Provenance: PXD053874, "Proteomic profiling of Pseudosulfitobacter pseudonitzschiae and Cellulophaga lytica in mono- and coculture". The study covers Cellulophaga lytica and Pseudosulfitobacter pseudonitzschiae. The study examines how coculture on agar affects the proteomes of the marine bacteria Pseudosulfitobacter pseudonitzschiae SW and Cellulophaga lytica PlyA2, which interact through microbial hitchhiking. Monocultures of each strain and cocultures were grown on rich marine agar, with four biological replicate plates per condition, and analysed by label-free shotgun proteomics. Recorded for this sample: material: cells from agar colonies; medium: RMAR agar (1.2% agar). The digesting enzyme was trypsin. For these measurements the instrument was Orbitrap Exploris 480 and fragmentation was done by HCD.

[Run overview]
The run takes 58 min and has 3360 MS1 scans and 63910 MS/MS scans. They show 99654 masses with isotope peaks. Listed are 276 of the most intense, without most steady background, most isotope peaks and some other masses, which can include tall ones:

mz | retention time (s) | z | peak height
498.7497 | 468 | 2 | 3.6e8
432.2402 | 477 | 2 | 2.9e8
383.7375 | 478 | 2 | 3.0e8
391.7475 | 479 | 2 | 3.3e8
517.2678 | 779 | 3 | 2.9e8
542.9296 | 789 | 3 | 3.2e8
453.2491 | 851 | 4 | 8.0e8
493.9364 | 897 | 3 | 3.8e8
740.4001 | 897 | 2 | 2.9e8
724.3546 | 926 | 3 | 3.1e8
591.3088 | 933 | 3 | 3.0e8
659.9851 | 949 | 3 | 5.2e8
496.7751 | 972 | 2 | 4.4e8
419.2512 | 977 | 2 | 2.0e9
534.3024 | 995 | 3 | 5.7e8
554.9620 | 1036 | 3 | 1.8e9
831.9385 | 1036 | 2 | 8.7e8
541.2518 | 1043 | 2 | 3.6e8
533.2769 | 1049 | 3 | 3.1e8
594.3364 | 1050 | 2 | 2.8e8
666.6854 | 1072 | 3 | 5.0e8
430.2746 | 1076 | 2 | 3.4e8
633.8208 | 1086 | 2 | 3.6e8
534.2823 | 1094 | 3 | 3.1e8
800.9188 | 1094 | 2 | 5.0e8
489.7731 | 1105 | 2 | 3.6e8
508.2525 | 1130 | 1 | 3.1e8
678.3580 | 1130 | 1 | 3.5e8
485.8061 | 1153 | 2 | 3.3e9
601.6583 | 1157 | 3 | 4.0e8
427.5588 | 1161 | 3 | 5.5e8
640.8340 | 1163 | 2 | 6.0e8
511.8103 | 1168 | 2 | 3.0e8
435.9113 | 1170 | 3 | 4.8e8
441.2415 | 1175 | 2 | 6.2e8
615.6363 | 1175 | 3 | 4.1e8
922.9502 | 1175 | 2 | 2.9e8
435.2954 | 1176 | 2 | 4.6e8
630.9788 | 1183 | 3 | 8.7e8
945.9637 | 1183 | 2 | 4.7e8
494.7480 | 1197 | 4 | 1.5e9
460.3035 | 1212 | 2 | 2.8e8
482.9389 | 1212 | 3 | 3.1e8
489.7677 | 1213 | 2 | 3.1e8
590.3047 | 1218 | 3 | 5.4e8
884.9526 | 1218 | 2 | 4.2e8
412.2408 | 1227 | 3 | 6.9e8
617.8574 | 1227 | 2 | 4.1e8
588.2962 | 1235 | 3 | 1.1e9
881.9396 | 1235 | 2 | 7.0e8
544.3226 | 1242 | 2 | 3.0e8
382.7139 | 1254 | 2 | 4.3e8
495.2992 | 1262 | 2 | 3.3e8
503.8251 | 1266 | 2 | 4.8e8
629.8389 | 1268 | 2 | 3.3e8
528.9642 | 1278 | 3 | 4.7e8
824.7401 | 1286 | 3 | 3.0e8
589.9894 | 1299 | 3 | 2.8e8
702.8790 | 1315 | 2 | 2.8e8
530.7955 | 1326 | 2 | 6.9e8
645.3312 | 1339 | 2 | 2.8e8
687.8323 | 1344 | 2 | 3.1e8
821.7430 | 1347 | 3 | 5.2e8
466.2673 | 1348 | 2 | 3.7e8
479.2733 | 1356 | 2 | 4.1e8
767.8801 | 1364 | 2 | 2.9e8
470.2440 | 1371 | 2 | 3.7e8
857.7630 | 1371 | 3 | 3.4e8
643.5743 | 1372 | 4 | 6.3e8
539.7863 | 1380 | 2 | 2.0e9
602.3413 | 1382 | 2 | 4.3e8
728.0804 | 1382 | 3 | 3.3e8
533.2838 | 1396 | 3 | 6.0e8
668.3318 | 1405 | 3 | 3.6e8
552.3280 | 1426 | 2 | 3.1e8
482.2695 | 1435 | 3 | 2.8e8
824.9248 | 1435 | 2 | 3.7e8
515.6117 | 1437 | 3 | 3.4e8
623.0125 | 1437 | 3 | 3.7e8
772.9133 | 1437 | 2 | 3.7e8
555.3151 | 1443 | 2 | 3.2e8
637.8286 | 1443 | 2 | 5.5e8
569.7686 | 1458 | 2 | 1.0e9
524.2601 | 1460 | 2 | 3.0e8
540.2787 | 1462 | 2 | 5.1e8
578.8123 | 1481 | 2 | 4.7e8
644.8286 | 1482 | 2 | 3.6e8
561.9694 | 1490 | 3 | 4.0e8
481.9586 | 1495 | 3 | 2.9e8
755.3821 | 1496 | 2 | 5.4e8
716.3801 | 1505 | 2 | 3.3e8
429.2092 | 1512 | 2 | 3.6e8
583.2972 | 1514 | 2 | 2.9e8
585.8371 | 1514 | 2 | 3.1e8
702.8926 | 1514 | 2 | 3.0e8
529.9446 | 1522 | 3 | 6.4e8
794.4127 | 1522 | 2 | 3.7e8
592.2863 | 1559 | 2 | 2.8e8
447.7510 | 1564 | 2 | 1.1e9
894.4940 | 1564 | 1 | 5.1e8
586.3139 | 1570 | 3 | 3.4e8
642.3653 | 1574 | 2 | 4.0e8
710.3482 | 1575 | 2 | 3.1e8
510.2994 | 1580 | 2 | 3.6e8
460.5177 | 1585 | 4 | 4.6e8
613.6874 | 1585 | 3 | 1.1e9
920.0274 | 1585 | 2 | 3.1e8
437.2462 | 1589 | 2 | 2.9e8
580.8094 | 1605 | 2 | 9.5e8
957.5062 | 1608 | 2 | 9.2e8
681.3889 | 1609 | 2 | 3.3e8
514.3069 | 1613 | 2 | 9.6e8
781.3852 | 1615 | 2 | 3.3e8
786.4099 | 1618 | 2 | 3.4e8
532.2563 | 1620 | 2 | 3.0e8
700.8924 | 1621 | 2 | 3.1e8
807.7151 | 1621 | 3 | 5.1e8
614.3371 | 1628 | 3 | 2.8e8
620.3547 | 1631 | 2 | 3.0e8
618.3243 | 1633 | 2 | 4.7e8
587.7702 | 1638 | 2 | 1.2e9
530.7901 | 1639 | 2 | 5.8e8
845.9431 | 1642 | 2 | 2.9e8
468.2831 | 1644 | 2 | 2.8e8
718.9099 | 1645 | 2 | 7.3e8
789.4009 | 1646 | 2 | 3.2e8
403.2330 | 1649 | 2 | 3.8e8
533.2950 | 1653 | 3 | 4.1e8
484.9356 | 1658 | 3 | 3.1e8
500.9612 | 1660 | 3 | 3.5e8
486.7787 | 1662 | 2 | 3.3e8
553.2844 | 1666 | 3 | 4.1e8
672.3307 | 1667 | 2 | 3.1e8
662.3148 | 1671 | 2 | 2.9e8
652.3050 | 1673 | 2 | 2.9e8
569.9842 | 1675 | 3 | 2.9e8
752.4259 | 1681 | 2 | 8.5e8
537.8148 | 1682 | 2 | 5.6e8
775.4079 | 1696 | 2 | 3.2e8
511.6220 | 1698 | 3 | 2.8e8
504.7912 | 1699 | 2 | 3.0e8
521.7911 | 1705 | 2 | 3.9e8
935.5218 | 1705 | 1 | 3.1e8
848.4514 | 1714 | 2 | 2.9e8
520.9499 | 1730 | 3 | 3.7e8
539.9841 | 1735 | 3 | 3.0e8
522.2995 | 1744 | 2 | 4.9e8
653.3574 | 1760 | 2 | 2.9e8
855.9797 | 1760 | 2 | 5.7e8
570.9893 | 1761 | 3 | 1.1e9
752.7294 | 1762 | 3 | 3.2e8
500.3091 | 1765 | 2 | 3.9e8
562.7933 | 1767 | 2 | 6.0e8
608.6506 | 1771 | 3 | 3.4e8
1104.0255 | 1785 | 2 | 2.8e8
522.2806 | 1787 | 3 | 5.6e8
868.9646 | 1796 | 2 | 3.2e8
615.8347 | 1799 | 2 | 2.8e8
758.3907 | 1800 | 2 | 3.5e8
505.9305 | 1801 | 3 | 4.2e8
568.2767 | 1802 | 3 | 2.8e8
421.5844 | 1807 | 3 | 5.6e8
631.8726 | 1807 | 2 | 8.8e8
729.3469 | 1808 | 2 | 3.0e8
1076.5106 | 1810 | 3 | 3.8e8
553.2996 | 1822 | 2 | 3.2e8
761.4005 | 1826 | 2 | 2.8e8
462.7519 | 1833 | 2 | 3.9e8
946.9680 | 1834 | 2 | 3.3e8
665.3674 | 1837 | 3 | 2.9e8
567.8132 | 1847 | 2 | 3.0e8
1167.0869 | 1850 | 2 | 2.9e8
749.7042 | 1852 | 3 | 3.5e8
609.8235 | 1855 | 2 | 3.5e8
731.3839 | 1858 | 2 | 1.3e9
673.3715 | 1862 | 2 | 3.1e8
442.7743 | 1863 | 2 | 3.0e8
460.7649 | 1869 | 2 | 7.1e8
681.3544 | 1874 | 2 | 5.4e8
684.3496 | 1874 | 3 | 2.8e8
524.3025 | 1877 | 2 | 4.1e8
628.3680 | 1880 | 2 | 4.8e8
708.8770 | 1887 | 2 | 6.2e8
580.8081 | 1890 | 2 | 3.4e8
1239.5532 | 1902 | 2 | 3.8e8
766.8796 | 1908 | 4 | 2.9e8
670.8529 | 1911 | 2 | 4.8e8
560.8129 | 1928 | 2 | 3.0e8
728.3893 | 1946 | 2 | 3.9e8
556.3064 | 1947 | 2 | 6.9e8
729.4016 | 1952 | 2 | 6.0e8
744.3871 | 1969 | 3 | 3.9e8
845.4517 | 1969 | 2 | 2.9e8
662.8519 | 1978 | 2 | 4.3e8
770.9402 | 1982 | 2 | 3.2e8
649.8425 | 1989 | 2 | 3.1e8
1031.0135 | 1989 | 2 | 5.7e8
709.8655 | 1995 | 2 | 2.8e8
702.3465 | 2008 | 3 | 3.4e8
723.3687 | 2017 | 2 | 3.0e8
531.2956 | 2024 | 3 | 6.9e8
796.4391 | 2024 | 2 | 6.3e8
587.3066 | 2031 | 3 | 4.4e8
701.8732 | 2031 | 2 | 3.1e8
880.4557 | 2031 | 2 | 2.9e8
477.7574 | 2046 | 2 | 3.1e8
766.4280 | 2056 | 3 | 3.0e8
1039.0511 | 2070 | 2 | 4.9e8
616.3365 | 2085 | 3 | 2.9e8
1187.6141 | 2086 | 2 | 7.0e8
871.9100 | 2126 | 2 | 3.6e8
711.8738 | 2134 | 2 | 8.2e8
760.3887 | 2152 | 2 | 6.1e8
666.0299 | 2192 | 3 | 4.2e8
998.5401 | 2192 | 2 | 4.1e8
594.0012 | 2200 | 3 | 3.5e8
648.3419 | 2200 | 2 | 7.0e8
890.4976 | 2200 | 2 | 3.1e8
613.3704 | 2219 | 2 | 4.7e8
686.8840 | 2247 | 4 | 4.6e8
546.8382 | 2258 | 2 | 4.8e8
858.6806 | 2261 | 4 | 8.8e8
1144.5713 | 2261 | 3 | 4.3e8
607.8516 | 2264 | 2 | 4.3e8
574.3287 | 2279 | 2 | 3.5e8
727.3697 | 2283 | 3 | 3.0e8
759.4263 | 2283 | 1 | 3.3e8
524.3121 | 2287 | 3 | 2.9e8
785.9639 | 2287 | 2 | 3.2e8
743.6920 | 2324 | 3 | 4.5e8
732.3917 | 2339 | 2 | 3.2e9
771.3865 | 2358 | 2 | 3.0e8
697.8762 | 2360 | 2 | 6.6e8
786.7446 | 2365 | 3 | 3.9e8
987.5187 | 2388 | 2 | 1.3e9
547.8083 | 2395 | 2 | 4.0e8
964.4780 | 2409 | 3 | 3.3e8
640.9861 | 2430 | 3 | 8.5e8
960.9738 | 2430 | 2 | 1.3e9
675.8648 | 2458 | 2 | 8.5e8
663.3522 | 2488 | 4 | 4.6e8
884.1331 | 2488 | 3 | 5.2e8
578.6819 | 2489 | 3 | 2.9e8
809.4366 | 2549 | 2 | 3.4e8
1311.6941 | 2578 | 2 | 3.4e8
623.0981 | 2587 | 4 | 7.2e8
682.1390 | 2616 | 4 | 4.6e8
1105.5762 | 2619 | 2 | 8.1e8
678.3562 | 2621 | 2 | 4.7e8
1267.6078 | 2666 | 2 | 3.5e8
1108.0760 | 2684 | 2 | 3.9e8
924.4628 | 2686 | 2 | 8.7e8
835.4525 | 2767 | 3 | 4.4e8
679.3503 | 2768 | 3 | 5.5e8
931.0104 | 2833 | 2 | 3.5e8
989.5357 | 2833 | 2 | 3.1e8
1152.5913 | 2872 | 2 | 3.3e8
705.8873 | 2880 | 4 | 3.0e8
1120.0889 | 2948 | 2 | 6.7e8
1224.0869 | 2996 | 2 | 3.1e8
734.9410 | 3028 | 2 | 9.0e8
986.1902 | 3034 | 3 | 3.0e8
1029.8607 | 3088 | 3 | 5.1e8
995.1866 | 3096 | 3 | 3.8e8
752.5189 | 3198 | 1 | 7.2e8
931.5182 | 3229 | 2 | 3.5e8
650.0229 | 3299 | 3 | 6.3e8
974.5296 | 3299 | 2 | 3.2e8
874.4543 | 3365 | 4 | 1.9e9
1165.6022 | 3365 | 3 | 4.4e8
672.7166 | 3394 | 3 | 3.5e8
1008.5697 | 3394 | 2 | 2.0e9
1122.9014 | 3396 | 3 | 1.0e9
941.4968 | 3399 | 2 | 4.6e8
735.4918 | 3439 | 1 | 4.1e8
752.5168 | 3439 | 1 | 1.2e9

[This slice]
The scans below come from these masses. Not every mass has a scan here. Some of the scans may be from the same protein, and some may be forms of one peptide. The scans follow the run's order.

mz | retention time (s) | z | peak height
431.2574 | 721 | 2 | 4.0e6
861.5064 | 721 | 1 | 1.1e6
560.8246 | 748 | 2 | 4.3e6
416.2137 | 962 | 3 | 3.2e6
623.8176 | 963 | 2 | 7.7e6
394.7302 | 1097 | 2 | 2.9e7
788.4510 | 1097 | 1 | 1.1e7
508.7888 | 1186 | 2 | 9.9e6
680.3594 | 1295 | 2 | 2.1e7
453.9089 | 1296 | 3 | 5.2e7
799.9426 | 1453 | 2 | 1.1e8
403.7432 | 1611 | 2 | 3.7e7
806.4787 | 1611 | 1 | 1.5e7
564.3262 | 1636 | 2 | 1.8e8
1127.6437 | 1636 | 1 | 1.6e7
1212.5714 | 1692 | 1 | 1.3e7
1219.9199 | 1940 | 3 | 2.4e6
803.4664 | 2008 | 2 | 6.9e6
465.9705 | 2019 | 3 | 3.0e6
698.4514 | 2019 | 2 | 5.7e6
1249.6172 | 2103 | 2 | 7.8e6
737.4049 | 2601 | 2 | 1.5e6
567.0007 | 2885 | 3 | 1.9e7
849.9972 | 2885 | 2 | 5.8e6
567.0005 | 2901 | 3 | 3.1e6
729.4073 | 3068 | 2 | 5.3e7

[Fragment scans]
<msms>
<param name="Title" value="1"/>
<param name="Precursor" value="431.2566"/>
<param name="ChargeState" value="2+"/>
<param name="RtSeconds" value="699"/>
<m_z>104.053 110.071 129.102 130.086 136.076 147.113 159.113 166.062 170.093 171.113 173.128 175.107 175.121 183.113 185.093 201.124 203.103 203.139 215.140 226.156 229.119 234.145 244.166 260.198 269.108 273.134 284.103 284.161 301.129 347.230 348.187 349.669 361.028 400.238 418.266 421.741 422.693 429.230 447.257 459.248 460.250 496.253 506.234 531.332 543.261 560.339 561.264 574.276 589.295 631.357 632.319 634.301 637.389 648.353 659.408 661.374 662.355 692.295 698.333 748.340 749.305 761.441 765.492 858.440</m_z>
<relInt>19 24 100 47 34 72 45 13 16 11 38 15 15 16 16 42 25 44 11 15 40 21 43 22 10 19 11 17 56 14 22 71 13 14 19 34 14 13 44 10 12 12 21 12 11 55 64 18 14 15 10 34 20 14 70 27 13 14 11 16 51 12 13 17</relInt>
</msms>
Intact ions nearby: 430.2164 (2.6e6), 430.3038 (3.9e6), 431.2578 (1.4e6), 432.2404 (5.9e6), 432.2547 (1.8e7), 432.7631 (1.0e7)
Proposed peptides:
1. TTVIVGGSK | 0.99
Peak labels: y1 (147.113), y2 (234.145), y4 (348.187), y5 (447.257), y6 (560.339), y7 (659.408), b2 (203.103), y1-H2O (129.102), y1-NH3 (130.086), b2-H2O (185.093), b3-H2O (284.161), a2 (175.107)

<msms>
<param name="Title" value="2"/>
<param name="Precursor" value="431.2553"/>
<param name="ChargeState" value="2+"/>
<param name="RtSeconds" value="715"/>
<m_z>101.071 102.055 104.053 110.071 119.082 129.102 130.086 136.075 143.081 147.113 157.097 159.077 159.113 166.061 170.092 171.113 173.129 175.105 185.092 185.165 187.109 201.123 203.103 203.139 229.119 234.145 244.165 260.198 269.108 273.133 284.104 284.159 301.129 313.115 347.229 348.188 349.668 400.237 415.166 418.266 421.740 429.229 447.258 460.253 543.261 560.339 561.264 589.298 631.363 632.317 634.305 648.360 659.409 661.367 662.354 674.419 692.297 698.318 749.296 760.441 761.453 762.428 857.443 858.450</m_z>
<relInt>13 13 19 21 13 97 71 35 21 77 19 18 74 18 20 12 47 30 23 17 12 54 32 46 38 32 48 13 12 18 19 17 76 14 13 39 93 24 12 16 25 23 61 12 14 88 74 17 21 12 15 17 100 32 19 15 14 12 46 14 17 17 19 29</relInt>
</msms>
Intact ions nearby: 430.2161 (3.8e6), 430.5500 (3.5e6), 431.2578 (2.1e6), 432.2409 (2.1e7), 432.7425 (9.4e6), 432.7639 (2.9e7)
Same precursor as scan 1 and at about the same time. The peaks in common include scan 1's b2, y1, y2, y4, y5, y6 and y7.
Proposed peptides:
1. TTVIVGGSK | 0.99
Peak labels: y1 (147.113), y2 (234.145), y4 (348.188), y5 (447.258), y6 (560.339), y7 (659.409), b2 (203.103), y1-H2O (129.102), y1-NH3 (130.086), b2-H2O (185.092), b3-H2O (284.159), a2 (175.105)

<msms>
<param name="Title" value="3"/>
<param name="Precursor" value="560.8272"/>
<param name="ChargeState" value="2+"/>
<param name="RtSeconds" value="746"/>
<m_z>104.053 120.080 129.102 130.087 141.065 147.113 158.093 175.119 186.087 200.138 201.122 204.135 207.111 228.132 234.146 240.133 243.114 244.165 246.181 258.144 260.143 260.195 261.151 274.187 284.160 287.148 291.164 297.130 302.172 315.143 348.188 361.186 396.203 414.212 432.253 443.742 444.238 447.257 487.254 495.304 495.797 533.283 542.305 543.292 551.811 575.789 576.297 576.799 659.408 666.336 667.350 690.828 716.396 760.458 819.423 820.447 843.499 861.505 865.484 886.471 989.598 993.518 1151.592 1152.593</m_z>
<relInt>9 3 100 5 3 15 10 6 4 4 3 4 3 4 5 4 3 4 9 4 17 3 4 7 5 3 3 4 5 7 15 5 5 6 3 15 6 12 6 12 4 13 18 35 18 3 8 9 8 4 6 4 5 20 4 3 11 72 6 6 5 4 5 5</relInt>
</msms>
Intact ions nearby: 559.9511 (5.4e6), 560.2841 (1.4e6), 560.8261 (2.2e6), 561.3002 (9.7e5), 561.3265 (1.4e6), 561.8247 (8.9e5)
Compared with scan 1, the neutral mass is about 259.14 Da heavier. Recurring here: scan 1's y1, y2, y4, y5 and y7.
Proposed peptides:
1. MKTTVIVGGSK | 0.99
Peak labels: y1 (147.113), y2 (234.146), y3 (291.164), y4 (348.188), y5 (447.257), y7 (659.408), y8 (760.458), y9 (861.505), y10 (989.598), y10++ (495.304), b2 (260.143), b3 (361.186), y1-H2O (129.102), y1-NH3 (130.087), y9-H2O (843.499), b2-NH3 (243.114), b5-H2O (543.292), int(TV) (201.122), int(TTV-H2O) (284.160), int(TTV) (302.172), imm M (104.053)

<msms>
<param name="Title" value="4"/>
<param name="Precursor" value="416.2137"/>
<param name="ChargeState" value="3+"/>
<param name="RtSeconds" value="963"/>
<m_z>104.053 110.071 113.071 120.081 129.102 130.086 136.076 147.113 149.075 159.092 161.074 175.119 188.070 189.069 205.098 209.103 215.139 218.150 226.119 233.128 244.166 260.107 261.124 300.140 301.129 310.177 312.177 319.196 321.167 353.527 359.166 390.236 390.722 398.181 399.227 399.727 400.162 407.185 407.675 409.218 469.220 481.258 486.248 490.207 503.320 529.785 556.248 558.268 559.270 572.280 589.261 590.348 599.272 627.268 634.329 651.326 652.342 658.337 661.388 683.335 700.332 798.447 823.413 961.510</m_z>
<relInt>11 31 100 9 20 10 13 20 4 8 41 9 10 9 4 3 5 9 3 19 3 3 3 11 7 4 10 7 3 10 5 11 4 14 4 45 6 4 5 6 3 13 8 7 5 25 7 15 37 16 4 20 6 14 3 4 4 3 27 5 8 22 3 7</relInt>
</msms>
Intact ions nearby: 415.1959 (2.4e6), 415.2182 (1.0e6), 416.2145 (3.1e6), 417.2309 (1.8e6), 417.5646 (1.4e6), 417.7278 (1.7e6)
Proposed peptides:
1. GMPYHASIATAK | 0.99
Peak labels: y1 (147.113), y2 (218.150), y3 (319.196), y4 (390.236), y5 (503.320), y6 (590.348), y7 (661.388), y8 (798.447), y8++ (399.727), y9 (961.510), y9++ (481.258), y10++ (529.785), y10+++ (353.527), b2 (189.069), y1-H2O (129.102), y1-NH3 (130.086), y8-H2O++ (390.722), a2 (161.074), int(HA) (209.103), int(PY-CO) (233.128), int(PY) (261.124), int(YH) (301.129), int(PYH) (398.181), int(HASI) (409.218), int(PYHA) (469.220), int(PYHAS) (556.248), imm M (104.053), imm H (110.071), imm Y (136.076)

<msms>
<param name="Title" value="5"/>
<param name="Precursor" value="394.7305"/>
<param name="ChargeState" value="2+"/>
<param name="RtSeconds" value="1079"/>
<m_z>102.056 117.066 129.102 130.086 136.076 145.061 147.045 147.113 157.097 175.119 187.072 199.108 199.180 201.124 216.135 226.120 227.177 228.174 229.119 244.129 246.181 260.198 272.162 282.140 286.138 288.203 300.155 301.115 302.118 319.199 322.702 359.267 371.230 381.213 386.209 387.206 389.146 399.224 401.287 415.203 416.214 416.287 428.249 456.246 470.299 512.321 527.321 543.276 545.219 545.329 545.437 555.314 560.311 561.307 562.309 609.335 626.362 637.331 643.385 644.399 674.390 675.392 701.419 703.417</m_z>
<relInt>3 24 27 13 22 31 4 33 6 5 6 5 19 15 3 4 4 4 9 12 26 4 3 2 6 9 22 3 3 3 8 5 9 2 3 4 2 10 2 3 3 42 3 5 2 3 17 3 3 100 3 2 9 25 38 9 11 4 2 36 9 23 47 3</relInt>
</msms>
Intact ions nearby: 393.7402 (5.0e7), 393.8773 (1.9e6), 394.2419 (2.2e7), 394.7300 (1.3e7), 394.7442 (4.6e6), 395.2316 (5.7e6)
Proposed peptides:
1. SGVEGLVK | 0.99
Peak labels: y1 (147.113), y2 (246.181), y3 (359.267), y4 (416.287), y5 (545.329), y6 (644.399), y6++ (322.702), y7 (701.419), b2 (145.061), b3 (244.129), b6 (543.276), y1-H2O (129.102), y1-NH3 (130.086), y5-H2O (527.321), b3-H2O (226.120), a2 (117.066), a3 (216.135), int(GV) (157.097), int(EG) (187.072), int(VE-CO) (201.124), int(VE) (229.119), int(GVE) (286.138), int(EGL) (300.155), int(VEGL) (399.224), imm E (102.056)

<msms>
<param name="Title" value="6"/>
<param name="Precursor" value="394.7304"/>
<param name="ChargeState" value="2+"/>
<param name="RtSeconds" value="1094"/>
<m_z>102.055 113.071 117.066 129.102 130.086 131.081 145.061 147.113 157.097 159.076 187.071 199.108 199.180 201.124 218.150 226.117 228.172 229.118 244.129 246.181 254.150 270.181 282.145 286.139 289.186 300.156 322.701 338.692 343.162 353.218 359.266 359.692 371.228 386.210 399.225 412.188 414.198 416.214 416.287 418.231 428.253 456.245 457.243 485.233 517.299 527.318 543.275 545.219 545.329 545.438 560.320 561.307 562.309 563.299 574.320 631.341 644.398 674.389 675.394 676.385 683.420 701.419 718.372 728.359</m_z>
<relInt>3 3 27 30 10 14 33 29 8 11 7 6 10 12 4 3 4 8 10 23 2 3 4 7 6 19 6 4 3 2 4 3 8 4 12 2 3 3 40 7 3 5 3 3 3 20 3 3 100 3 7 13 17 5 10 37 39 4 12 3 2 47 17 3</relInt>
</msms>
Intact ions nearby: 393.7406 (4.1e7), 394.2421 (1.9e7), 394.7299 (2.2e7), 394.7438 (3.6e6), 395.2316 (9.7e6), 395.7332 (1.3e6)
The same precursor as scan 5 and at about the same time. The peaks in common include scan 5's y1, y2, y3, y4, y5, y6, y6++ and y7.
Proposed peptides:
1. SGVEGLVK | 0.99
Peak labels: y1 (147.113), y2 (246.181), y3 (359.266), y4 (416.287), y5 (545.329), y6 (644.398), y6++ (322.701), y7 (701.419), b2 (145.061), b3 (244.129), b6 (543.275), y1-H2O (129.102), y1-NH3 (130.086), y2-H2O (228.172), y5-H2O (527.318), b3-H2O (226.117), a2 (117.066), int(GV) (157.097), int(EG-CO) (159.076), int(EG) (187.071), int(VE-CO) (201.124), int(VE) (229.118), int(GLV) (270.181), int(EGL-H2O) (282.145), int(GVE) (286.139), int(EGL) (300.156), int(GVEG) (343.162), int(VEGL) (399.225), imm E (102.055)

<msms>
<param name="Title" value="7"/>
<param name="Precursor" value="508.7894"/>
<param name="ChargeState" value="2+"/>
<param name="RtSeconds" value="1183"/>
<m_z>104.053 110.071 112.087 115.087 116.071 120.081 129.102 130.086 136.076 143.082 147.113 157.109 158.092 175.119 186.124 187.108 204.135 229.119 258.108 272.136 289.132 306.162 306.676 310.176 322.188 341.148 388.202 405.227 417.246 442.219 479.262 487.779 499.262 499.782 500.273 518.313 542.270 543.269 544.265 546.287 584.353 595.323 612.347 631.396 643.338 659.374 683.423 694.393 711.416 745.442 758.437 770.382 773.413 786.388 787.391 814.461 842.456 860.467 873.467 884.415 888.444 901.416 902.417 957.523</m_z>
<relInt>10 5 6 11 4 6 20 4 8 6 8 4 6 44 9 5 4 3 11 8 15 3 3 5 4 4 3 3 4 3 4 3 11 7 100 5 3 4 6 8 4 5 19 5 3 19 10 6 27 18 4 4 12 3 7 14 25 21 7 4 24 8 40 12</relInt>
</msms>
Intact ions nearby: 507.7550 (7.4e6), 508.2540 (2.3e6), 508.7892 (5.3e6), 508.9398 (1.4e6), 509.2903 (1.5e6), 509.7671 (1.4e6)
Proposed peptides:
1. RDNILVMR | 0.99
Peak labels: y1 (175.119), y2 (306.162), y3 (405.227), y4 (518.313), y5 (631.396), y6 (745.442), y7 (860.467), b2 (272.136), b4 (499.262), b5 (612.347), b5++ (306.676), b6 (711.416), b7 (842.456), y1-H2O (157.109), y1-NH3 (158.092), y2-NH3 (289.132), y3-NH3 (388.202), b5-NH3 (595.323), b6-NH3 (694.393), a5 (584.353), a6 (683.423), a7 (814.461), p-H2O++ (499.782), p-NH3++ (500.273), imm M (104.053), imm R-NH3 (112.087)

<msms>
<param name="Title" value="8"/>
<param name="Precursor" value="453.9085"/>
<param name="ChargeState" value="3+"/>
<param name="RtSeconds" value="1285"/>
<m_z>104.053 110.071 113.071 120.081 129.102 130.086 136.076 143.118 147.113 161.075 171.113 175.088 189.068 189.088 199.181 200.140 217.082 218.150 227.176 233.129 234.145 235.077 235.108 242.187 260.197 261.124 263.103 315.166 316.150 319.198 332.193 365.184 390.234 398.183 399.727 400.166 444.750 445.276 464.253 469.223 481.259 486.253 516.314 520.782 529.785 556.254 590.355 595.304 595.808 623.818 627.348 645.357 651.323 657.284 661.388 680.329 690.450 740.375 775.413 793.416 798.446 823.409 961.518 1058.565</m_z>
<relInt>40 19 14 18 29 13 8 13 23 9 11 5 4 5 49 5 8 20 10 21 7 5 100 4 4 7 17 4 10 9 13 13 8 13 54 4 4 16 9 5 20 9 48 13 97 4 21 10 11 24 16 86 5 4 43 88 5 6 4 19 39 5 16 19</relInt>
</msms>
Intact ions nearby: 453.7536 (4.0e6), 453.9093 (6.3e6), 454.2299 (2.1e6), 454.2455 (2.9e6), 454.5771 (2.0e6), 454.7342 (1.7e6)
Compared with scan 4, this peptide measures about 113.08 Da heavier. Shared peaks include scan 4's y4, y6, y7, y8, y8++, y9, y9++ and y10++.
Proposed peptides:
1. LGMPYHASIATAK | 0.99
Peak labels: y1 (147.113), y2 (218.150), y3 (319.198), y4 (390.234), y6 (590.355), y7 (661.388), y8 (798.446), y8++ (399.727), y9 (961.518), y9++ (481.259), y10 (1058.565), y10++ (529.785), y11++ (595.304), y12++ (623.818), b2 (171.113), y1-H2O (129.102), y1-NH3 (130.086), y2-H2O (200.140), y10-H2O++ (520.782), a2 (143.118), int(GM-CO) (161.075), int(GM) (189.068), int(PY-CO) (233.129), int(PY) (261.124), int(PYH) (398.183), int(PYHA) (469.223), int(PYHAS) (556.254), imm M (104.053), imm H (110.071), imm Y (136.076), y11++ iso1 (595.808)
Probably mixed in: LLSEVMSK (2+), giving b2 (227.176), y2 (234.145), y3 (365.184), y4 (464.253), y6 (680.329), y7 (793.416)

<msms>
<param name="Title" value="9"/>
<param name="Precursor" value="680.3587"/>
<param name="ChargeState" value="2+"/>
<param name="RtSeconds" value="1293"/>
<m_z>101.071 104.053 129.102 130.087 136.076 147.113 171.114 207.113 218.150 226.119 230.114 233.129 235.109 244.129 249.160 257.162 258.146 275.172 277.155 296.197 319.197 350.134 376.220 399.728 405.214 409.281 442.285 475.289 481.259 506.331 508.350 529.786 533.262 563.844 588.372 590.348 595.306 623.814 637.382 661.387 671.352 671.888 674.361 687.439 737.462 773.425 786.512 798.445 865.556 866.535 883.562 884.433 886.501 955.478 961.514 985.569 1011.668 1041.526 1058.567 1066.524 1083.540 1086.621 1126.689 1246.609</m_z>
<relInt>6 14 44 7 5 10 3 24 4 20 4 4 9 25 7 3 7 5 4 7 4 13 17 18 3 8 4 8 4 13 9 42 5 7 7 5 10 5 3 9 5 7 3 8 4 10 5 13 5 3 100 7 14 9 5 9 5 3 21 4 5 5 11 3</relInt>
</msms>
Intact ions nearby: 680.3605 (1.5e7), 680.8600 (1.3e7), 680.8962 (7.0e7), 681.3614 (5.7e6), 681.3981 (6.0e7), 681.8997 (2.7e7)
The same neutral mass as scan 8, at another charge and at about the same time. The peaks in common include that scan's y8, y8++, y9, y9++, y10, y10++, y11++ and y12++.
Proposed peptides:
1. LGMPYHASIATAK | 0.99
Peak labels: y1 (147.113), y2 (218.150), y3 (319.197), y6 (590.348), y7 (661.387), y8 (798.445), y8++ (399.728), y9 (961.514), y9++ (481.259), y10 (1058.567), y10++ (529.786), y11++ (595.306), y12 (1246.609), y12++ (623.814), b2 (171.114), b10 (1041.526), y1-H2O (129.102), y1-NH3 (130.087), p-H2O++ (671.352), int(ATA-H2O) (226.119), int(ATA) (244.129), imm M (104.053), imm Y (136.076)
Probably mixed in: SFDKPVVIVTQK (2+), giving b2 (235.109), y2 (275.172), b3 (350.134), y3 (376.220), y4 (475.289), y5 (588.372), y6 (687.439), b7 (773.425), y7 (786.512), y8 (883.562), b8 (886.501), b9 (985.569), b10 (1086.621), y10 (1126.689)

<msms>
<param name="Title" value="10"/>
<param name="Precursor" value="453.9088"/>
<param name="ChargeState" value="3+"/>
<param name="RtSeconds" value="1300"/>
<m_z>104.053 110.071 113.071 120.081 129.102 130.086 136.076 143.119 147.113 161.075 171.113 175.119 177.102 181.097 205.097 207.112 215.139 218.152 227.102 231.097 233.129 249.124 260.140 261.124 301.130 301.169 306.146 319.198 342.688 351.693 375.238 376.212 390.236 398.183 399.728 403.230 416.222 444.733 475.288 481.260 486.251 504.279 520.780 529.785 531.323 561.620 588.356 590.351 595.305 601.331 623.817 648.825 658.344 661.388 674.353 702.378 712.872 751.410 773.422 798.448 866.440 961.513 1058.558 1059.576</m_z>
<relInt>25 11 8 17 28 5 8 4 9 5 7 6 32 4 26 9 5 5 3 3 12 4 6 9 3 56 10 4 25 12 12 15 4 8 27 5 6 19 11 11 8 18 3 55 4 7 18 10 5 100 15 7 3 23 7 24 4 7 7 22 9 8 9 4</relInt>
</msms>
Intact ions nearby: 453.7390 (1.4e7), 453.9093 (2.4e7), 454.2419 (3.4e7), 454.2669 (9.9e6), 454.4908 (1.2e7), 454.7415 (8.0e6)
Same precursor as scan 8 and at about the same time. The peaks in common include that scan's y8, y8++, y9, y9++, y10, y10++, y11++ and y12++.
Proposed peptides:
1. LGMPYHASIATAK | 0.99
Peak labels: y1 (147.113), y2 (218.152), y3 (319.198), y4 (390.236), y6 (590.351), y7 (661.388), y8 (798.448), y8++ (399.728), y9 (961.513), y9++ (481.260), y10 (1058.558), y10++ (529.785), y11++ (595.305), y12++ (623.817), b2 (171.113), y1-H2O (129.102), y1-NH3 (130.086), y10-H2O++ (520.780), a2 (143.119), int(PYH) (398.183), imm M (104.053), imm H (110.071), imm Y (136.076)
Probably mixed in: GFTPESIR (2+), giving y1 (175.119), b2 (205.097), b3 (306.146), y3 (375.238), y4 (504.279), y5 (601.331), y6 (702.378)

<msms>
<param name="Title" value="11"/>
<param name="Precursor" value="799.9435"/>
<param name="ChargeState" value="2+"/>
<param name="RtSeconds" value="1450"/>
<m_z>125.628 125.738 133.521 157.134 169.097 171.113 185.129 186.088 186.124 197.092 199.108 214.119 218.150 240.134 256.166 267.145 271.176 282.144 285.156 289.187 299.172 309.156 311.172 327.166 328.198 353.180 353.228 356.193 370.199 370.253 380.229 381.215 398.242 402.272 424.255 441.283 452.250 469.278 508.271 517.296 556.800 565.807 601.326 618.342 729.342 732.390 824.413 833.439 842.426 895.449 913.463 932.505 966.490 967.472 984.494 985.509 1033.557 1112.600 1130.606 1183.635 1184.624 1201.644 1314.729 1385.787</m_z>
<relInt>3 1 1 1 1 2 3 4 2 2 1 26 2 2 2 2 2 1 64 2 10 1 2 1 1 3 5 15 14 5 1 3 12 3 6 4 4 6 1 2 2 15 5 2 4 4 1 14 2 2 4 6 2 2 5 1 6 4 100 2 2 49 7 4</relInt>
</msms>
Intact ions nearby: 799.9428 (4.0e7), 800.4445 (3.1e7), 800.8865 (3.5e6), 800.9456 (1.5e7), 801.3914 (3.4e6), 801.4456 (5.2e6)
Proposed peptides:
1. VNAIAPTVTNTDLAAK | 0.99
Peak labels: y2 (218.150), y3 (289.187), y4 (402.272), y5 (517.296), y6 (618.342), y7 (732.390), y8 (833.439), y9 (932.505), y10 (1033.557), y11 (1130.606), y11++ (565.807), y12 (1201.644), y12++ (601.326), y13 (1314.729), b2 (214.119), b3 (285.156), b4 (398.242), b5 (469.278), y3-H2O (271.176), y10-H2O++ (508.271), y11-H2O (1112.600), y11-H2O++ (556.800), y12-H2O (1183.635), y12-NH3 (1184.624), b2-NH3 (197.092), b3-H2O (267.145), b4-H2O (380.229), b4-NH3 (381.215), b5-NH3 (452.250), a2 (186.124), a5 (441.283), int(AI-CO) (157.134), int(AP) (169.097), int(PT-CO) (171.113), int(AI) (185.129), int(NA) (186.088), int(PT) (199.108), int(AIA) (256.166), int(NAI) (299.172)

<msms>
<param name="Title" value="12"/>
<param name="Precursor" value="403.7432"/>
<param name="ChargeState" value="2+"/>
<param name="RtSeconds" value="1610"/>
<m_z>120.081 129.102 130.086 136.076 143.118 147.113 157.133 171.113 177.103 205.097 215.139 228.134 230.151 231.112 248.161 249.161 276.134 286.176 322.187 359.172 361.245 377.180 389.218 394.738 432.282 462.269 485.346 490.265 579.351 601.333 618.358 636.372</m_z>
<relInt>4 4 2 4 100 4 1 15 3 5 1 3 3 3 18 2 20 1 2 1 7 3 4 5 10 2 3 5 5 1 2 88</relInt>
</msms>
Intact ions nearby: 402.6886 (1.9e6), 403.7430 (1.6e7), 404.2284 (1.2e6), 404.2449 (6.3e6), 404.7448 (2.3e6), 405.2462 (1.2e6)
Proposed peptides:
1. GIGFAITK | 0.99
Peak labels: y1 (147.113), y2 (248.161), y3 (361.245), y4 (432.282), y5 (579.351), y6 (636.372), b2 (171.113), b3 (228.134), y1-H2O (129.102), y1-NH3 (130.086), y2-H2O (230.151), y6-H2O (618.358), a2 (143.118), p-H2O++ (394.738), int(GF-CO) (177.103), int(GF) (205.097), int(IT) (215.139), int(GFA) (276.134), int(AIT) (286.176), int(IGFA) (389.218), imm F (120.081)

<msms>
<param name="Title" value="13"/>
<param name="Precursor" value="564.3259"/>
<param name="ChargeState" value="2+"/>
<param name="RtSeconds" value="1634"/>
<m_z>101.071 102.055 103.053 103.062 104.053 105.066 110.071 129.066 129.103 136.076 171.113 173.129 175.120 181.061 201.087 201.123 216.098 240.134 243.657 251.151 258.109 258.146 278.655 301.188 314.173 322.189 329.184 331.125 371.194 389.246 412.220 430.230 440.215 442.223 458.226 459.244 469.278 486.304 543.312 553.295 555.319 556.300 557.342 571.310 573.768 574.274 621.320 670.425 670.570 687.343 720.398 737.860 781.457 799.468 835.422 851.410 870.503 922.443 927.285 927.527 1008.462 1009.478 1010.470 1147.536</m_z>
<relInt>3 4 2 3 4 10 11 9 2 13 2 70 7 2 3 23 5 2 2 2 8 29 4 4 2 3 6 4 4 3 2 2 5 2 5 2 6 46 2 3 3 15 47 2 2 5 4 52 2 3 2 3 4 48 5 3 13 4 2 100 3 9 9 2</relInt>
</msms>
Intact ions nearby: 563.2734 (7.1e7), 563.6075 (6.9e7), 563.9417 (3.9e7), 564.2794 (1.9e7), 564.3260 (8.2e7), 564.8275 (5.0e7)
Proposed peptides:
1. SLGAELAPTIR | 0.99
Peak labels: y1 (175.120), y3 (389.246), y4 (486.304), y5 (557.342), y6 (670.425), y7 (799.468), y8 (870.503), y9 (927.527), b2 (201.123), b3 (258.146), b4 (329.184), b5 (458.226), b6 (571.310), y4-NH3 (469.278), y7-H2O (781.457), b3-H2O (240.134), b5-H2O (440.215), b6-H2O (553.295), a2 (173.129), a4 (301.188), a5 (430.230), a6 (543.312), p-H2O++ (555.319), int(GA-CO) (101.071), int(GA) (129.066), int(LG) (171.113), int(AE) (201.087), int(GAE) (258.109), int(AEL) (314.173), int(LGAE) (371.194), imm E (102.055)
Probably mixed in: SQDVLHSAYMPHFR (3+), giving b2 (216.098), y2 (322.189), b3 (331.125), y3 (459.244), y4 (556.300), y5 (687.343)

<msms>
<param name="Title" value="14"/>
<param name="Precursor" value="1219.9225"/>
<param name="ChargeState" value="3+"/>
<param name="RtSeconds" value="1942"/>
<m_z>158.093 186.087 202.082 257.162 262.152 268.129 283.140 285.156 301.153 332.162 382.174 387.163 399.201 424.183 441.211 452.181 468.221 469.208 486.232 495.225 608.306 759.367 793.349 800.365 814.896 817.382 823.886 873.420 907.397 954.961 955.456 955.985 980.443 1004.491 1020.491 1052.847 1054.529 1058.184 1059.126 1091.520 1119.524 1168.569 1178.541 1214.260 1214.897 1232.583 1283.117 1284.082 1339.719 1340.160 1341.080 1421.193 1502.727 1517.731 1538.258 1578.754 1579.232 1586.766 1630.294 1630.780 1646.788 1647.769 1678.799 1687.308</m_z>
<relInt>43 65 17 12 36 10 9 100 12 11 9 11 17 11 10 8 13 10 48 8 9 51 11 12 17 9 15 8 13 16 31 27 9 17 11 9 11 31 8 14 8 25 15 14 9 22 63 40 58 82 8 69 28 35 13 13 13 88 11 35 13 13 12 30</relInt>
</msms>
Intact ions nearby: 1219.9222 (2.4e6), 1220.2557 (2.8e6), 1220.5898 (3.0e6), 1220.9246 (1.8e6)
Proposed peptides:
1. NAVNSPAYYLTQNDVVYVEPNKSAINSSNQDSR | 0.99
Peak labels: y2 (262.152), y7 (793.349), y8 (907.397), y10 (1091.520), y11 (1178.541), y14 (1517.731), y14++ (759.367), y15 (1646.788), y15++ (823.886), y16++ (873.420), y17++ (954.961), y18++ (1004.491), y21++ (1168.569), y22++ (1232.583), y23++ (1283.117), y25++ (1421.193), y26++ (1502.727), y27++ (1538.258), y28++ (1586.766), y29++ (1630.294), y30++ (1687.308), b2 (186.087), b3 (285.156), b4 (399.201), b5 (486.232), b8 (817.382), b9 (980.443), y15-H2O++ (814.896), y30-NH3++ (1678.799), b3-NH3 (268.129), b4-NH3 (382.174), b5-H2O (468.221), b5-NH3 (469.208), b8-NH3 (800.365), a2 (158.093), a3 (257.162), p-NH3+++ (1214.260), int(NS) (202.082), int(VNS-H2O) (283.140), int(VNS) (301.153), int(PAY) (332.162), int(PAYY) (495.225), int(PAYYL) (608.306), y17++ iso1 (955.456)

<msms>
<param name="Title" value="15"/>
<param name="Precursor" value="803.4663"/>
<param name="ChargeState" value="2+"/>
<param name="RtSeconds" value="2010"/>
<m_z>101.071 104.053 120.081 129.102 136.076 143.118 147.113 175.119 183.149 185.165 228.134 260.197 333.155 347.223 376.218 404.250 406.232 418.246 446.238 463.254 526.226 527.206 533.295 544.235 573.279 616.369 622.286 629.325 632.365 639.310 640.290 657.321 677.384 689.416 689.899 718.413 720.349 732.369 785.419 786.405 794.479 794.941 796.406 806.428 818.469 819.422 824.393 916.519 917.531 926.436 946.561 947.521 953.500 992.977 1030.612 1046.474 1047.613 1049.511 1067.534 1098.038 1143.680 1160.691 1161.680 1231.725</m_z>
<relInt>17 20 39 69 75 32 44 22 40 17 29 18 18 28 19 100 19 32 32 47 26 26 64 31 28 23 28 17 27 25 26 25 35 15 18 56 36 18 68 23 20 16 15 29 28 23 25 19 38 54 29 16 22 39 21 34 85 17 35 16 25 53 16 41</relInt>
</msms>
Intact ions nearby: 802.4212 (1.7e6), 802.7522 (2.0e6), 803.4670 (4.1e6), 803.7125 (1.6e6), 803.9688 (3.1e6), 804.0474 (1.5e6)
Compared with scan 12, the neutral mass is about 799.45 Da heavier. Recurring here: scan 12's b3 and y1. Moved by the same mass: that scan's y2 to 1047.613 (y9 here), y3 to 1160.691 (y10 here), y4 to 1231.725 (y11 here).
Proposed peptides:
1. GIGFAITKELISTQK | 0.99
Peak labels: y1 (147.113), y3 (376.218), y4 (463.254), y6 (689.416), y7 (818.469), y8 (946.561), y9 (1047.613), y10 (1160.691), y11 (1231.725), y11++ (616.369), y12++ (689.899), y13++ (718.413), b3 (228.134), b5 (446.238), b10 (1030.612), b11 (1143.680), y1-H2O (129.102), a2 (143.118), a5 (418.246), p-NH3++ (794.941), imm Q (101.071), imm F (120.081)

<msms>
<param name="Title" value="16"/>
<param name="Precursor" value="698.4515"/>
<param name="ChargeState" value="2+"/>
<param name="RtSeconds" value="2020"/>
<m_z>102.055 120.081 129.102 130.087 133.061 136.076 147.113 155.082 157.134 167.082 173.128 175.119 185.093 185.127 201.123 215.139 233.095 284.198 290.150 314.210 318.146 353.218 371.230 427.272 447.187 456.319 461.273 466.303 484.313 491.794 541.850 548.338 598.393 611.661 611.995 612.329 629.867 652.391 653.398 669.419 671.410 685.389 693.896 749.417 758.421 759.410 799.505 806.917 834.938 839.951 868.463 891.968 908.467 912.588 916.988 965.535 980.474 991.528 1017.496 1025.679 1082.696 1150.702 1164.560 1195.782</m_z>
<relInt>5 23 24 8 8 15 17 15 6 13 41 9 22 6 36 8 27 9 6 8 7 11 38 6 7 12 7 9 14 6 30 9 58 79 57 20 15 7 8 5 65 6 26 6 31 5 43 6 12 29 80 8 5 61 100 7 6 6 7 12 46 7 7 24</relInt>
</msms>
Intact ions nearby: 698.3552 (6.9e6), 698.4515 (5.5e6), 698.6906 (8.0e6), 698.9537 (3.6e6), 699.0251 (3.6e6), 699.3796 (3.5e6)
Proposed peptides:
1. SILGIIKPIAGSVK | 0.99
Peak labels: y1 (147.113), y5 (461.273), y7 (671.410), y8 (799.505), y9 (912.588), y10 (1025.679), y11 (1082.696), y11++ (541.850), y12 (1195.782), y12++ (598.393), b2 (201.123), b3 (314.210), b4 (371.230), b5 (484.313), y1-H2O (129.102), y1-NH3 (130.087), y7-H2O (653.398), b4-H2O (353.218), b5-H2O (466.303), a2 (173.128), a5 (456.319), int(IA-CO) (157.134), int(IA) (185.127), int(ILG) (284.198)

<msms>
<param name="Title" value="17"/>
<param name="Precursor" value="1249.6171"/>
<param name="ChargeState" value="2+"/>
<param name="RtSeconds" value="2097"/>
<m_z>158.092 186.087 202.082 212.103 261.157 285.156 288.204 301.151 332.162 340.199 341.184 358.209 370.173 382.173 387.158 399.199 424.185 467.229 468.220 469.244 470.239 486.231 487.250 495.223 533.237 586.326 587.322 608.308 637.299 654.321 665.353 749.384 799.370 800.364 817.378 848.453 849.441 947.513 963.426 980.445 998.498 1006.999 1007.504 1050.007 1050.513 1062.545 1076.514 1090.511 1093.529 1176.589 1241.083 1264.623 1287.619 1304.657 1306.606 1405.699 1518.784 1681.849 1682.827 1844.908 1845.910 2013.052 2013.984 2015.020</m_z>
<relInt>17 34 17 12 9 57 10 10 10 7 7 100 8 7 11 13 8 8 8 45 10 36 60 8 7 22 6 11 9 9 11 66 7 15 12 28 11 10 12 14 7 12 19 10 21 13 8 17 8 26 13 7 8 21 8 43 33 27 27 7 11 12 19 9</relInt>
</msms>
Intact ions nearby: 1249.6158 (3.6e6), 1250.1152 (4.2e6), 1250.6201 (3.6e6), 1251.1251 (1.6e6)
Compared with scan 14, this peptide measures about 1159.53 Da lighter. The peaks in common include that scan's b2, b3, b4, b5, b8 and b9. Moved by the same mass, divided by the ion's charge: scan 14's y14 to 358.209 (y3 here), y15 to 487.250 (y4 here), y28++ to 1006.999 (y17++ here), y29++ to 1050.513 (y18++ here).
Proposed peptides:
1. NAVNSPAYYLTQNDVVYVEPNK | 0.99
Peak labels: y2 (261.157), y3 (358.209), y4 (487.250), y5 (586.326), y6 (749.384), y7 (848.453), y8 (947.513), y9 (1062.545), y10 (1176.589), y11 (1304.657), y12 (1405.699), y13 (1518.784), y14 (1681.849), y15 (1844.908), y17++ (1006.999), y18++ (1050.513), b2 (186.087), b3 (285.156), b4 (399.199), b5 (486.231), b7 (654.321), b8 (817.378), b9 (980.445), b10 (1093.529), y3-H2O (340.199), y3-NH3 (341.184), y4-H2O (469.244), y11-NH3 (1287.619), y17-NH3++ (998.498), b4-NH3 (382.173), b5-H2O (468.220), b7-NH3 (637.299), b8-H2O (799.370), b8-NH3 (800.364), b9-NH3 (963.426), b10-NH3 (1076.514), a2 (158.092), int(NS) (202.082), int(PN) (212.103), int(VNS) (301.151), int(PAY) (332.162), int(NSPA) (370.173), int(PAYY) (495.223), int(PAYYL) (608.308), y17++ iso1 (1007.504), y15 iso1 (1845.910)

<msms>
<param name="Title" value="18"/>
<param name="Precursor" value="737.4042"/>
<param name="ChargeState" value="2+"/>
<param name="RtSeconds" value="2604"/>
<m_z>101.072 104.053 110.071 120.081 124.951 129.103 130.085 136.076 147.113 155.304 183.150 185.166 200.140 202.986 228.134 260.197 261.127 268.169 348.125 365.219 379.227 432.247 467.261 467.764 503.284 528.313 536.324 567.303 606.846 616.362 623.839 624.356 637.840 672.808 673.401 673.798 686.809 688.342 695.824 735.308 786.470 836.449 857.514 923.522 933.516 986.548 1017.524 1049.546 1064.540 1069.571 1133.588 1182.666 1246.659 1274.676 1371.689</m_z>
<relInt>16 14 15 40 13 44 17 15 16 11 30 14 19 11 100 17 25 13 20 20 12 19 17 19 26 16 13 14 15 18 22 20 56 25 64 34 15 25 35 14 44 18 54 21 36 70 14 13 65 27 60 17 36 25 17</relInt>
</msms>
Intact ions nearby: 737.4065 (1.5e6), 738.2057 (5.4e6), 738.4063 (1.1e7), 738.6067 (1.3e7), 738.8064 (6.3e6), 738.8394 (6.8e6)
Proposed peptides:
1. INIM[+15.9949]EALGLAGDLK | 0.99
Peak labels: y1 (147.113), y2 (260.197), y4 (432.247), y5 (503.284), y6 (616.362), y7 (673.401), y8 (786.470), y9 (857.514), y10 (986.548), y11 (1133.588), y11++ (567.303), y12 (1246.659), y12++ (623.839), b2 (228.134), b6 (688.342), y1-H2O (129.103), y1-NH3 (130.085), a2 (200.140), int(IM[+15.9949]) (261.127), int(M[+15.9949]EA) (348.125), imm M (104.053)

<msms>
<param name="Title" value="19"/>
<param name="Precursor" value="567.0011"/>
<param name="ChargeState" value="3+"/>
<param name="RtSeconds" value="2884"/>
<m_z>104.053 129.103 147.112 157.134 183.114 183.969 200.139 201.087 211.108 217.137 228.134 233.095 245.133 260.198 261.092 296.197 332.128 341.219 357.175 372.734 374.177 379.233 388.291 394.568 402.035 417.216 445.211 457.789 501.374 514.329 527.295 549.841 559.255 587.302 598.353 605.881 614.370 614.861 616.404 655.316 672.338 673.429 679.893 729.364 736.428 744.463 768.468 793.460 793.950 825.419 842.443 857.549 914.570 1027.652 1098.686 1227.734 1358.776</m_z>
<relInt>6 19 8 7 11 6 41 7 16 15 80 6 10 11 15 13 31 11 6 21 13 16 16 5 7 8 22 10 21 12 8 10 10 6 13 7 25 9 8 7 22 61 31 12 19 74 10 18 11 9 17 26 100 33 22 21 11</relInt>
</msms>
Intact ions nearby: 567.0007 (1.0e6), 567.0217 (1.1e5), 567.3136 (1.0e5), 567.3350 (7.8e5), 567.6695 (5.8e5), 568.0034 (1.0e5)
Relative to scan 18, the neutral mass is about 225.19 Da heavier. Recurring here: that scan's b2, y1 and y2. Shifted by that mass, divided by the ion's charge: scan 18's y11 to 1358.776 (y13 here), y11++ to 679.893 (y13++ here), y12++ to 736.428 (y14++ here).
Proposed peptides:
1. INIMEALGLAGDLKIK | 0.99
Peak labels: y1 (147.112), y2 (260.198), y3 (388.291), y4 (501.374), y5 (616.404), y6 (673.429), y7 (744.463), y7++ (372.734), y8 (857.549), y9 (914.570), y9++ (457.789), y10 (1027.652), y10++ (514.329), y11 (1098.686), y11++ (549.841), y12 (1227.734), y12++ (614.370), y13 (1358.776), y13++ (679.893), y14++ (736.428), y15++ (793.460), b2 (228.134), b3 (341.219), b6 (672.338), b8 (842.443), y1-H2O (129.103), b2-NH3 (211.108), b6-NH3 (655.316), b8-NH3 (825.419), a2 (200.139), int(EA) (201.087), int(IM-CO) (217.137), int(ME-CO) (233.095), int(IM) (245.133), int(ME) (261.092), int(MEA) (332.128), int(LAGD) (357.175), int(IME) (374.177), int(IMEA) (445.211), imm M (104.053)

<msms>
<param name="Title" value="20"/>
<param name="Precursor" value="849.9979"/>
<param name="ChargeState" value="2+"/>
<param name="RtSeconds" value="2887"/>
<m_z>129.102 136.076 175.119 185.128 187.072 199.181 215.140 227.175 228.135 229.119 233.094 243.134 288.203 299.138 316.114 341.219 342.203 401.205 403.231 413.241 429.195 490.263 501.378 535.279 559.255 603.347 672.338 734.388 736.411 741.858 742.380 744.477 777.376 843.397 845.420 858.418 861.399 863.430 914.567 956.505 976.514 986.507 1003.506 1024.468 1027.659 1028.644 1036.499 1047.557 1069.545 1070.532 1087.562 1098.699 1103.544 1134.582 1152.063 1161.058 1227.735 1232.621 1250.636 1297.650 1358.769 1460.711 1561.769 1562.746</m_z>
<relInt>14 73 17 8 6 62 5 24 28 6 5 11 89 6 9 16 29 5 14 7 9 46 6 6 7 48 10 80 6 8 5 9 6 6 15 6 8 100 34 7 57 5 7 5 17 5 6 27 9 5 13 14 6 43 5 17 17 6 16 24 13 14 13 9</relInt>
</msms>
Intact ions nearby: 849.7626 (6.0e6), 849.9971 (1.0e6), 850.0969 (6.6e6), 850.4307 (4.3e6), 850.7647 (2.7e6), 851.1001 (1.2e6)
The same neutral mass as scan 19, in a different charge state and at about the same time. Recurring here: scan 19's b3, b6, y4, y9, y10, y11, y12 and y13.
Proposed peptides:
1. INIMEALGLAGDLKIK | 0.90
Peak labels: y4 (501.378), y9 (914.567), y10 (1027.659), y11 (1098.699), y12 (1227.735), y13 (1358.769), b2 (228.135), b3 (341.219), b6 (672.338), y1-H2O (129.102)
Probably mixed in: LLDAETTNKTYYSALEMLSDLR (3+), giving y1 (175.119), b2 (227.175), y2 (288.203), b3 (342.203), y3 (403.231), b4 (413.241), y4 (490.263), y5 (603.347), y6 (734.388), b8 (858.418), y7 (863.430), y8 (976.514), y9 (1047.557), b10 (1087.562), y10 (1134.582), b11 (1250.636), y11 (1297.650), y12 (1460.711), y13 (1561.769)

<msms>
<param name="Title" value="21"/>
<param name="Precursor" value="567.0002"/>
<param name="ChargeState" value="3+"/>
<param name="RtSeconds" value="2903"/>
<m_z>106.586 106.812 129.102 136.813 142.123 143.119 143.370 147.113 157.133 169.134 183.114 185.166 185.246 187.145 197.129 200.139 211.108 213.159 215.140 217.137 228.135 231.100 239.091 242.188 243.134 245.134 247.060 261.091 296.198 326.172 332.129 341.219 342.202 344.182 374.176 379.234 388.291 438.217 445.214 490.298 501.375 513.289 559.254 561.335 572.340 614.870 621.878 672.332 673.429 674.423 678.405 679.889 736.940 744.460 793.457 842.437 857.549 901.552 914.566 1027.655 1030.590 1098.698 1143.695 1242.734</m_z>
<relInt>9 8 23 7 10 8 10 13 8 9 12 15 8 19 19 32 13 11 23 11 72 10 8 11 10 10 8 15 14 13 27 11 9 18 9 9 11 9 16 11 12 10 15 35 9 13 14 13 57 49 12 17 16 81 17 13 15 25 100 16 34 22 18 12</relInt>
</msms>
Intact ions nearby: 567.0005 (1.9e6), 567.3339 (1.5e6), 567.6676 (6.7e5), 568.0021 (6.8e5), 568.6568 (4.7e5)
The same neutral mass as scan 20, in a different charge state and at about the same time. Shared peaks include that scan's b2, b3, b6, y4, y9, y10 and y11.
Proposed peptides:
1. INIMEALGLAGDLKIK | 0.99
Peak labels: y1 (147.113), y3 (388.291), y4 (501.375), y6 (673.429), y7 (744.460), y8 (857.549), y9 (914.566), y10 (1027.655), y11 (1098.698), y13++ (679.889), y15++ (793.457), b2 (228.135), b3 (341.219), b6 (672.332), b8 (842.437), y1-H2O (129.102), y2-H2O (242.188), b2-NH3 (211.108), a2 (200.139), p-NH3+++ (561.335), int(IM-CO) (217.137), int(IM) (245.134), int(ME) (261.091), int(MEA) (332.129), int(IME) (374.176), int(IMEA) (445.214)

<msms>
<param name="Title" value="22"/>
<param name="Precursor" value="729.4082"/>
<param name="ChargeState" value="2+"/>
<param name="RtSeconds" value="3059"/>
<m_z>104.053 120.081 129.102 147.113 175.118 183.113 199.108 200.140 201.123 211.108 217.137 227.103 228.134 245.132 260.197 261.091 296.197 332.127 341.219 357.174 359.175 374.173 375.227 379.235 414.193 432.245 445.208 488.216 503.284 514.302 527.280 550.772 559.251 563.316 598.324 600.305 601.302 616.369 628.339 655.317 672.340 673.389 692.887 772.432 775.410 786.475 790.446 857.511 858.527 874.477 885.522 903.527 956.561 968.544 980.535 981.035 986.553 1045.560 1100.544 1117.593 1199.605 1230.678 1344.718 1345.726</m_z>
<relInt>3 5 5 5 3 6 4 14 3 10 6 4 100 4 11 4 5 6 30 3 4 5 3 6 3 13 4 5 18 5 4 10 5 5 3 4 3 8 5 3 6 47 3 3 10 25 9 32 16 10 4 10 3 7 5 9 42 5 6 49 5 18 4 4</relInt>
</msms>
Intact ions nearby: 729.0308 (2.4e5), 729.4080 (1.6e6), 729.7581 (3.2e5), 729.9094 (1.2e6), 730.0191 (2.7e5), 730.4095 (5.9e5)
Against scan 18, this peptide measures about 15.99 Da lighter. The peaks in common include scan 18's y2, y4, y5, y6, y7, y8, y9 and y10. Moved by the same mass: scan 18's b6 to 672.340, y11 to 1117.593, y12 to 1230.678.
Proposed peptides:
1. INIMEALGLAGDLK | 0.99
Peak labels: y1 (147.113), y2 (260.197), y3 (375.227), y4 (432.245), y5 (503.284), y6 (616.369), y7 (673.389), y8 (786.475), y9 (857.511), y10 (986.553), y11 (1117.593), y12 (1230.678), y13 (1344.718), b2 (228.134), b3 (341.219), b5 (601.302), b6 (672.340), y1-H2O (129.102), y10-H2O (968.544), b2-NH3 (211.108), b6-NH3 (655.317), a2 (200.140), int(IM-CO) (217.137), int(IM) (245.132), int(ME) (261.091), int(MEA) (332.127), int(NIM) (359.175), int(IME) (374.173), int(NIME) (488.216), imm M (104.053), y13 iso1 (1345.726)

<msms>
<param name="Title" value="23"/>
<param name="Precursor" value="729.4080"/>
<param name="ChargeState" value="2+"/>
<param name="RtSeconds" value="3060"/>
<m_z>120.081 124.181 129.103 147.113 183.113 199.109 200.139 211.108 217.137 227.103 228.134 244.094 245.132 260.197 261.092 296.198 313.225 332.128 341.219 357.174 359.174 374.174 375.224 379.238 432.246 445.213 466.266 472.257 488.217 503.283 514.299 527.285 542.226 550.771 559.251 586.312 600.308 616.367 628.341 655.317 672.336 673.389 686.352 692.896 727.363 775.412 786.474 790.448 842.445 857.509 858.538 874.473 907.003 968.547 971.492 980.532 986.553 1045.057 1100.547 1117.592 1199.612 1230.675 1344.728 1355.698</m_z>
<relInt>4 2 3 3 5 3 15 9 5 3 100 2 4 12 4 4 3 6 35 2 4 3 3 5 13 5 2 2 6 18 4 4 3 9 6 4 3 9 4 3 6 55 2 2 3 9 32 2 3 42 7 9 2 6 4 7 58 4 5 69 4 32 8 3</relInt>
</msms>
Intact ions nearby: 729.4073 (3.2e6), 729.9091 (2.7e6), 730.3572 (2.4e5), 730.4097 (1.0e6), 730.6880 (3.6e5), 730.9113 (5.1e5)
Same precursor as scan 22 and at about the same time. Recurring here: scan 22's y6, y7, y8, y9, y10, y11, y12 and y13.
Proposed peptides:
1. INIMEALGLAGDLK | 0.99
Peak labels: y1 (147.113), y2 (260.197), y3 (375.224), y4 (432.246), y5 (503.283), y6 (616.367), y7 (673.389), y8 (786.474), y9 (857.509), y10 (986.553), y11 (1117.592), y12 (1230.675), y13 (1344.728), b2 (228.134), b3 (341.219), b4 (472.257), b6 (672.336), b8 (842.445), y1-H2O (129.103), y10-H2O (968.547), b2-NH3 (211.108), b6-NH3 (655.317), a2 (200.139), a3 (313.225), int(IM-CO) (217.137), int(AGD) (244.094), int(IM) (245.132), int(ME) (261.092), int(MEA) (332.128), int(NIM) (359.174), int(IME) (374.174), int(IMEA) (445.213), int(NIME) (488.217)

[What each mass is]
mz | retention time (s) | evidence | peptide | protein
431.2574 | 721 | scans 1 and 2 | TTVIVGGSK | Short-chain dehydrogenase/reductase SDR (F0REH0)
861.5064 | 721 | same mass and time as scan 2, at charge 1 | TTVIVGGSK | Short-chain dehydrogenase/reductase SDR (F0REH0)
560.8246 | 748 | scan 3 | MKTTVIVGGSK | Short-chain dehydrogenase/reductase SDR (F0REH0)
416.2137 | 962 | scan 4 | GMPYHASIATAK | Short-chain dehydrogenase/reductase SDR (F0REH0)
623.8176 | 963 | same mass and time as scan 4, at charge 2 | GMPYHASIATAK | Short-chain dehydrogenase/reductase SDR (F0REH0)
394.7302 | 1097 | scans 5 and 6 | SGVEGLVK | Short-chain dehydrogenase/reductase SDR (F0REH0)
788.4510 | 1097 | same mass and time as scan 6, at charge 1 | SGVEGLVK | Short-chain dehydrogenase/reductase SDR (F0REH0)
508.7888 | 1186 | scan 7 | RDNILVMR | Polysaccharide export protein (F0R9W5)
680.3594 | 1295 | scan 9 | LGMPYHASIATAK | Short-chain dehydrogenase/reductase SDR (F0REH0)
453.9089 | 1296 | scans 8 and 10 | LGMPYHASIATAK | Short-chain dehydrogenase/reductase SDR (F0REH0)
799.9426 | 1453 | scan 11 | VNAIAPTVTNTDLAAK | Short-chain dehydrogenase/reductase SDR (F0REH0)
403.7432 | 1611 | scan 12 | GIGFAITK | Short-chain dehydrogenase/reductase SDR (F0REH0)
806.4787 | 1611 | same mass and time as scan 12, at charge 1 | GIGFAITK | Short-chain dehydrogenase/reductase SDR (F0REH0)
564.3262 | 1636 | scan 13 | SLGAELAPTIR | Short-chain dehydrogenase/reductase SDR (F0REH0)
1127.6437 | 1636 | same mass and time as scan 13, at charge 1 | SLGAELAPTIR | Short-chain dehydrogenase/reductase SDR (F0REH0)
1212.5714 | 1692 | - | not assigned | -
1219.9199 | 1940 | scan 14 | NAVNSPAYYLTQNDVVYVEPNKSAINSSNQDSR | Polysaccharide export protein (F0R9W5)
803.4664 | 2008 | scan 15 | GIGFAITKELISTQK | Short-chain dehydrogenase/reductase SDR (F0REH0)
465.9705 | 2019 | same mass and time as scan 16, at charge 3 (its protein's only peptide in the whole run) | SILGIIKPIAGSVK | Phosphonate-transporting ATPase (F0RAV6) (rests on one peptide)
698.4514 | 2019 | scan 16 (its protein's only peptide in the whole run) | SILGIIKPIAGSVK | Phosphonate-transporting ATPase (F0RAV6) (rests on one peptide)
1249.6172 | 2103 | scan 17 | NAVNSPAYYLTQNDVVYVEPNK | Polysaccharide export protein (F0R9W5)
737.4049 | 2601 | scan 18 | INIM[+15.9949]EALGLAGDLK | Polysaccharide export protein (F0R9W5)
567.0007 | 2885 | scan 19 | INIMEALGLAGDLKIK | Polysaccharide export protein (F0R9W5)
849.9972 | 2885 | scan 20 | INIMEALGLAGDLKIK | Polysaccharide export protein (F0R9W5)
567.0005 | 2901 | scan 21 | INIMEALGLAGDLKIK | Polysaccharide export protein (F0R9W5)
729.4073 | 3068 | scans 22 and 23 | INIMEALGLAGDLK | Polysaccharide export protein (F0R9W5)

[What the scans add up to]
- Scans 1, 2, 3, 4, 5, 6, 8, 9, 10, 11, 12, 13 and 15: 9 peptides of Short-chain dehydrogenase/reductase SDR (Celly_3168, F0REH0). These scans cover residues 1-26 and 123-170 of its 227 residues.
- Scans 7, 14, 17, 18, 19, 20, 21, 22 and 23: 5 peptides of Polysaccharide export protein (Celly_2643, F0R9W5). These scans cover residues 161-176, 179-186 and 203-235 of its 257 residues.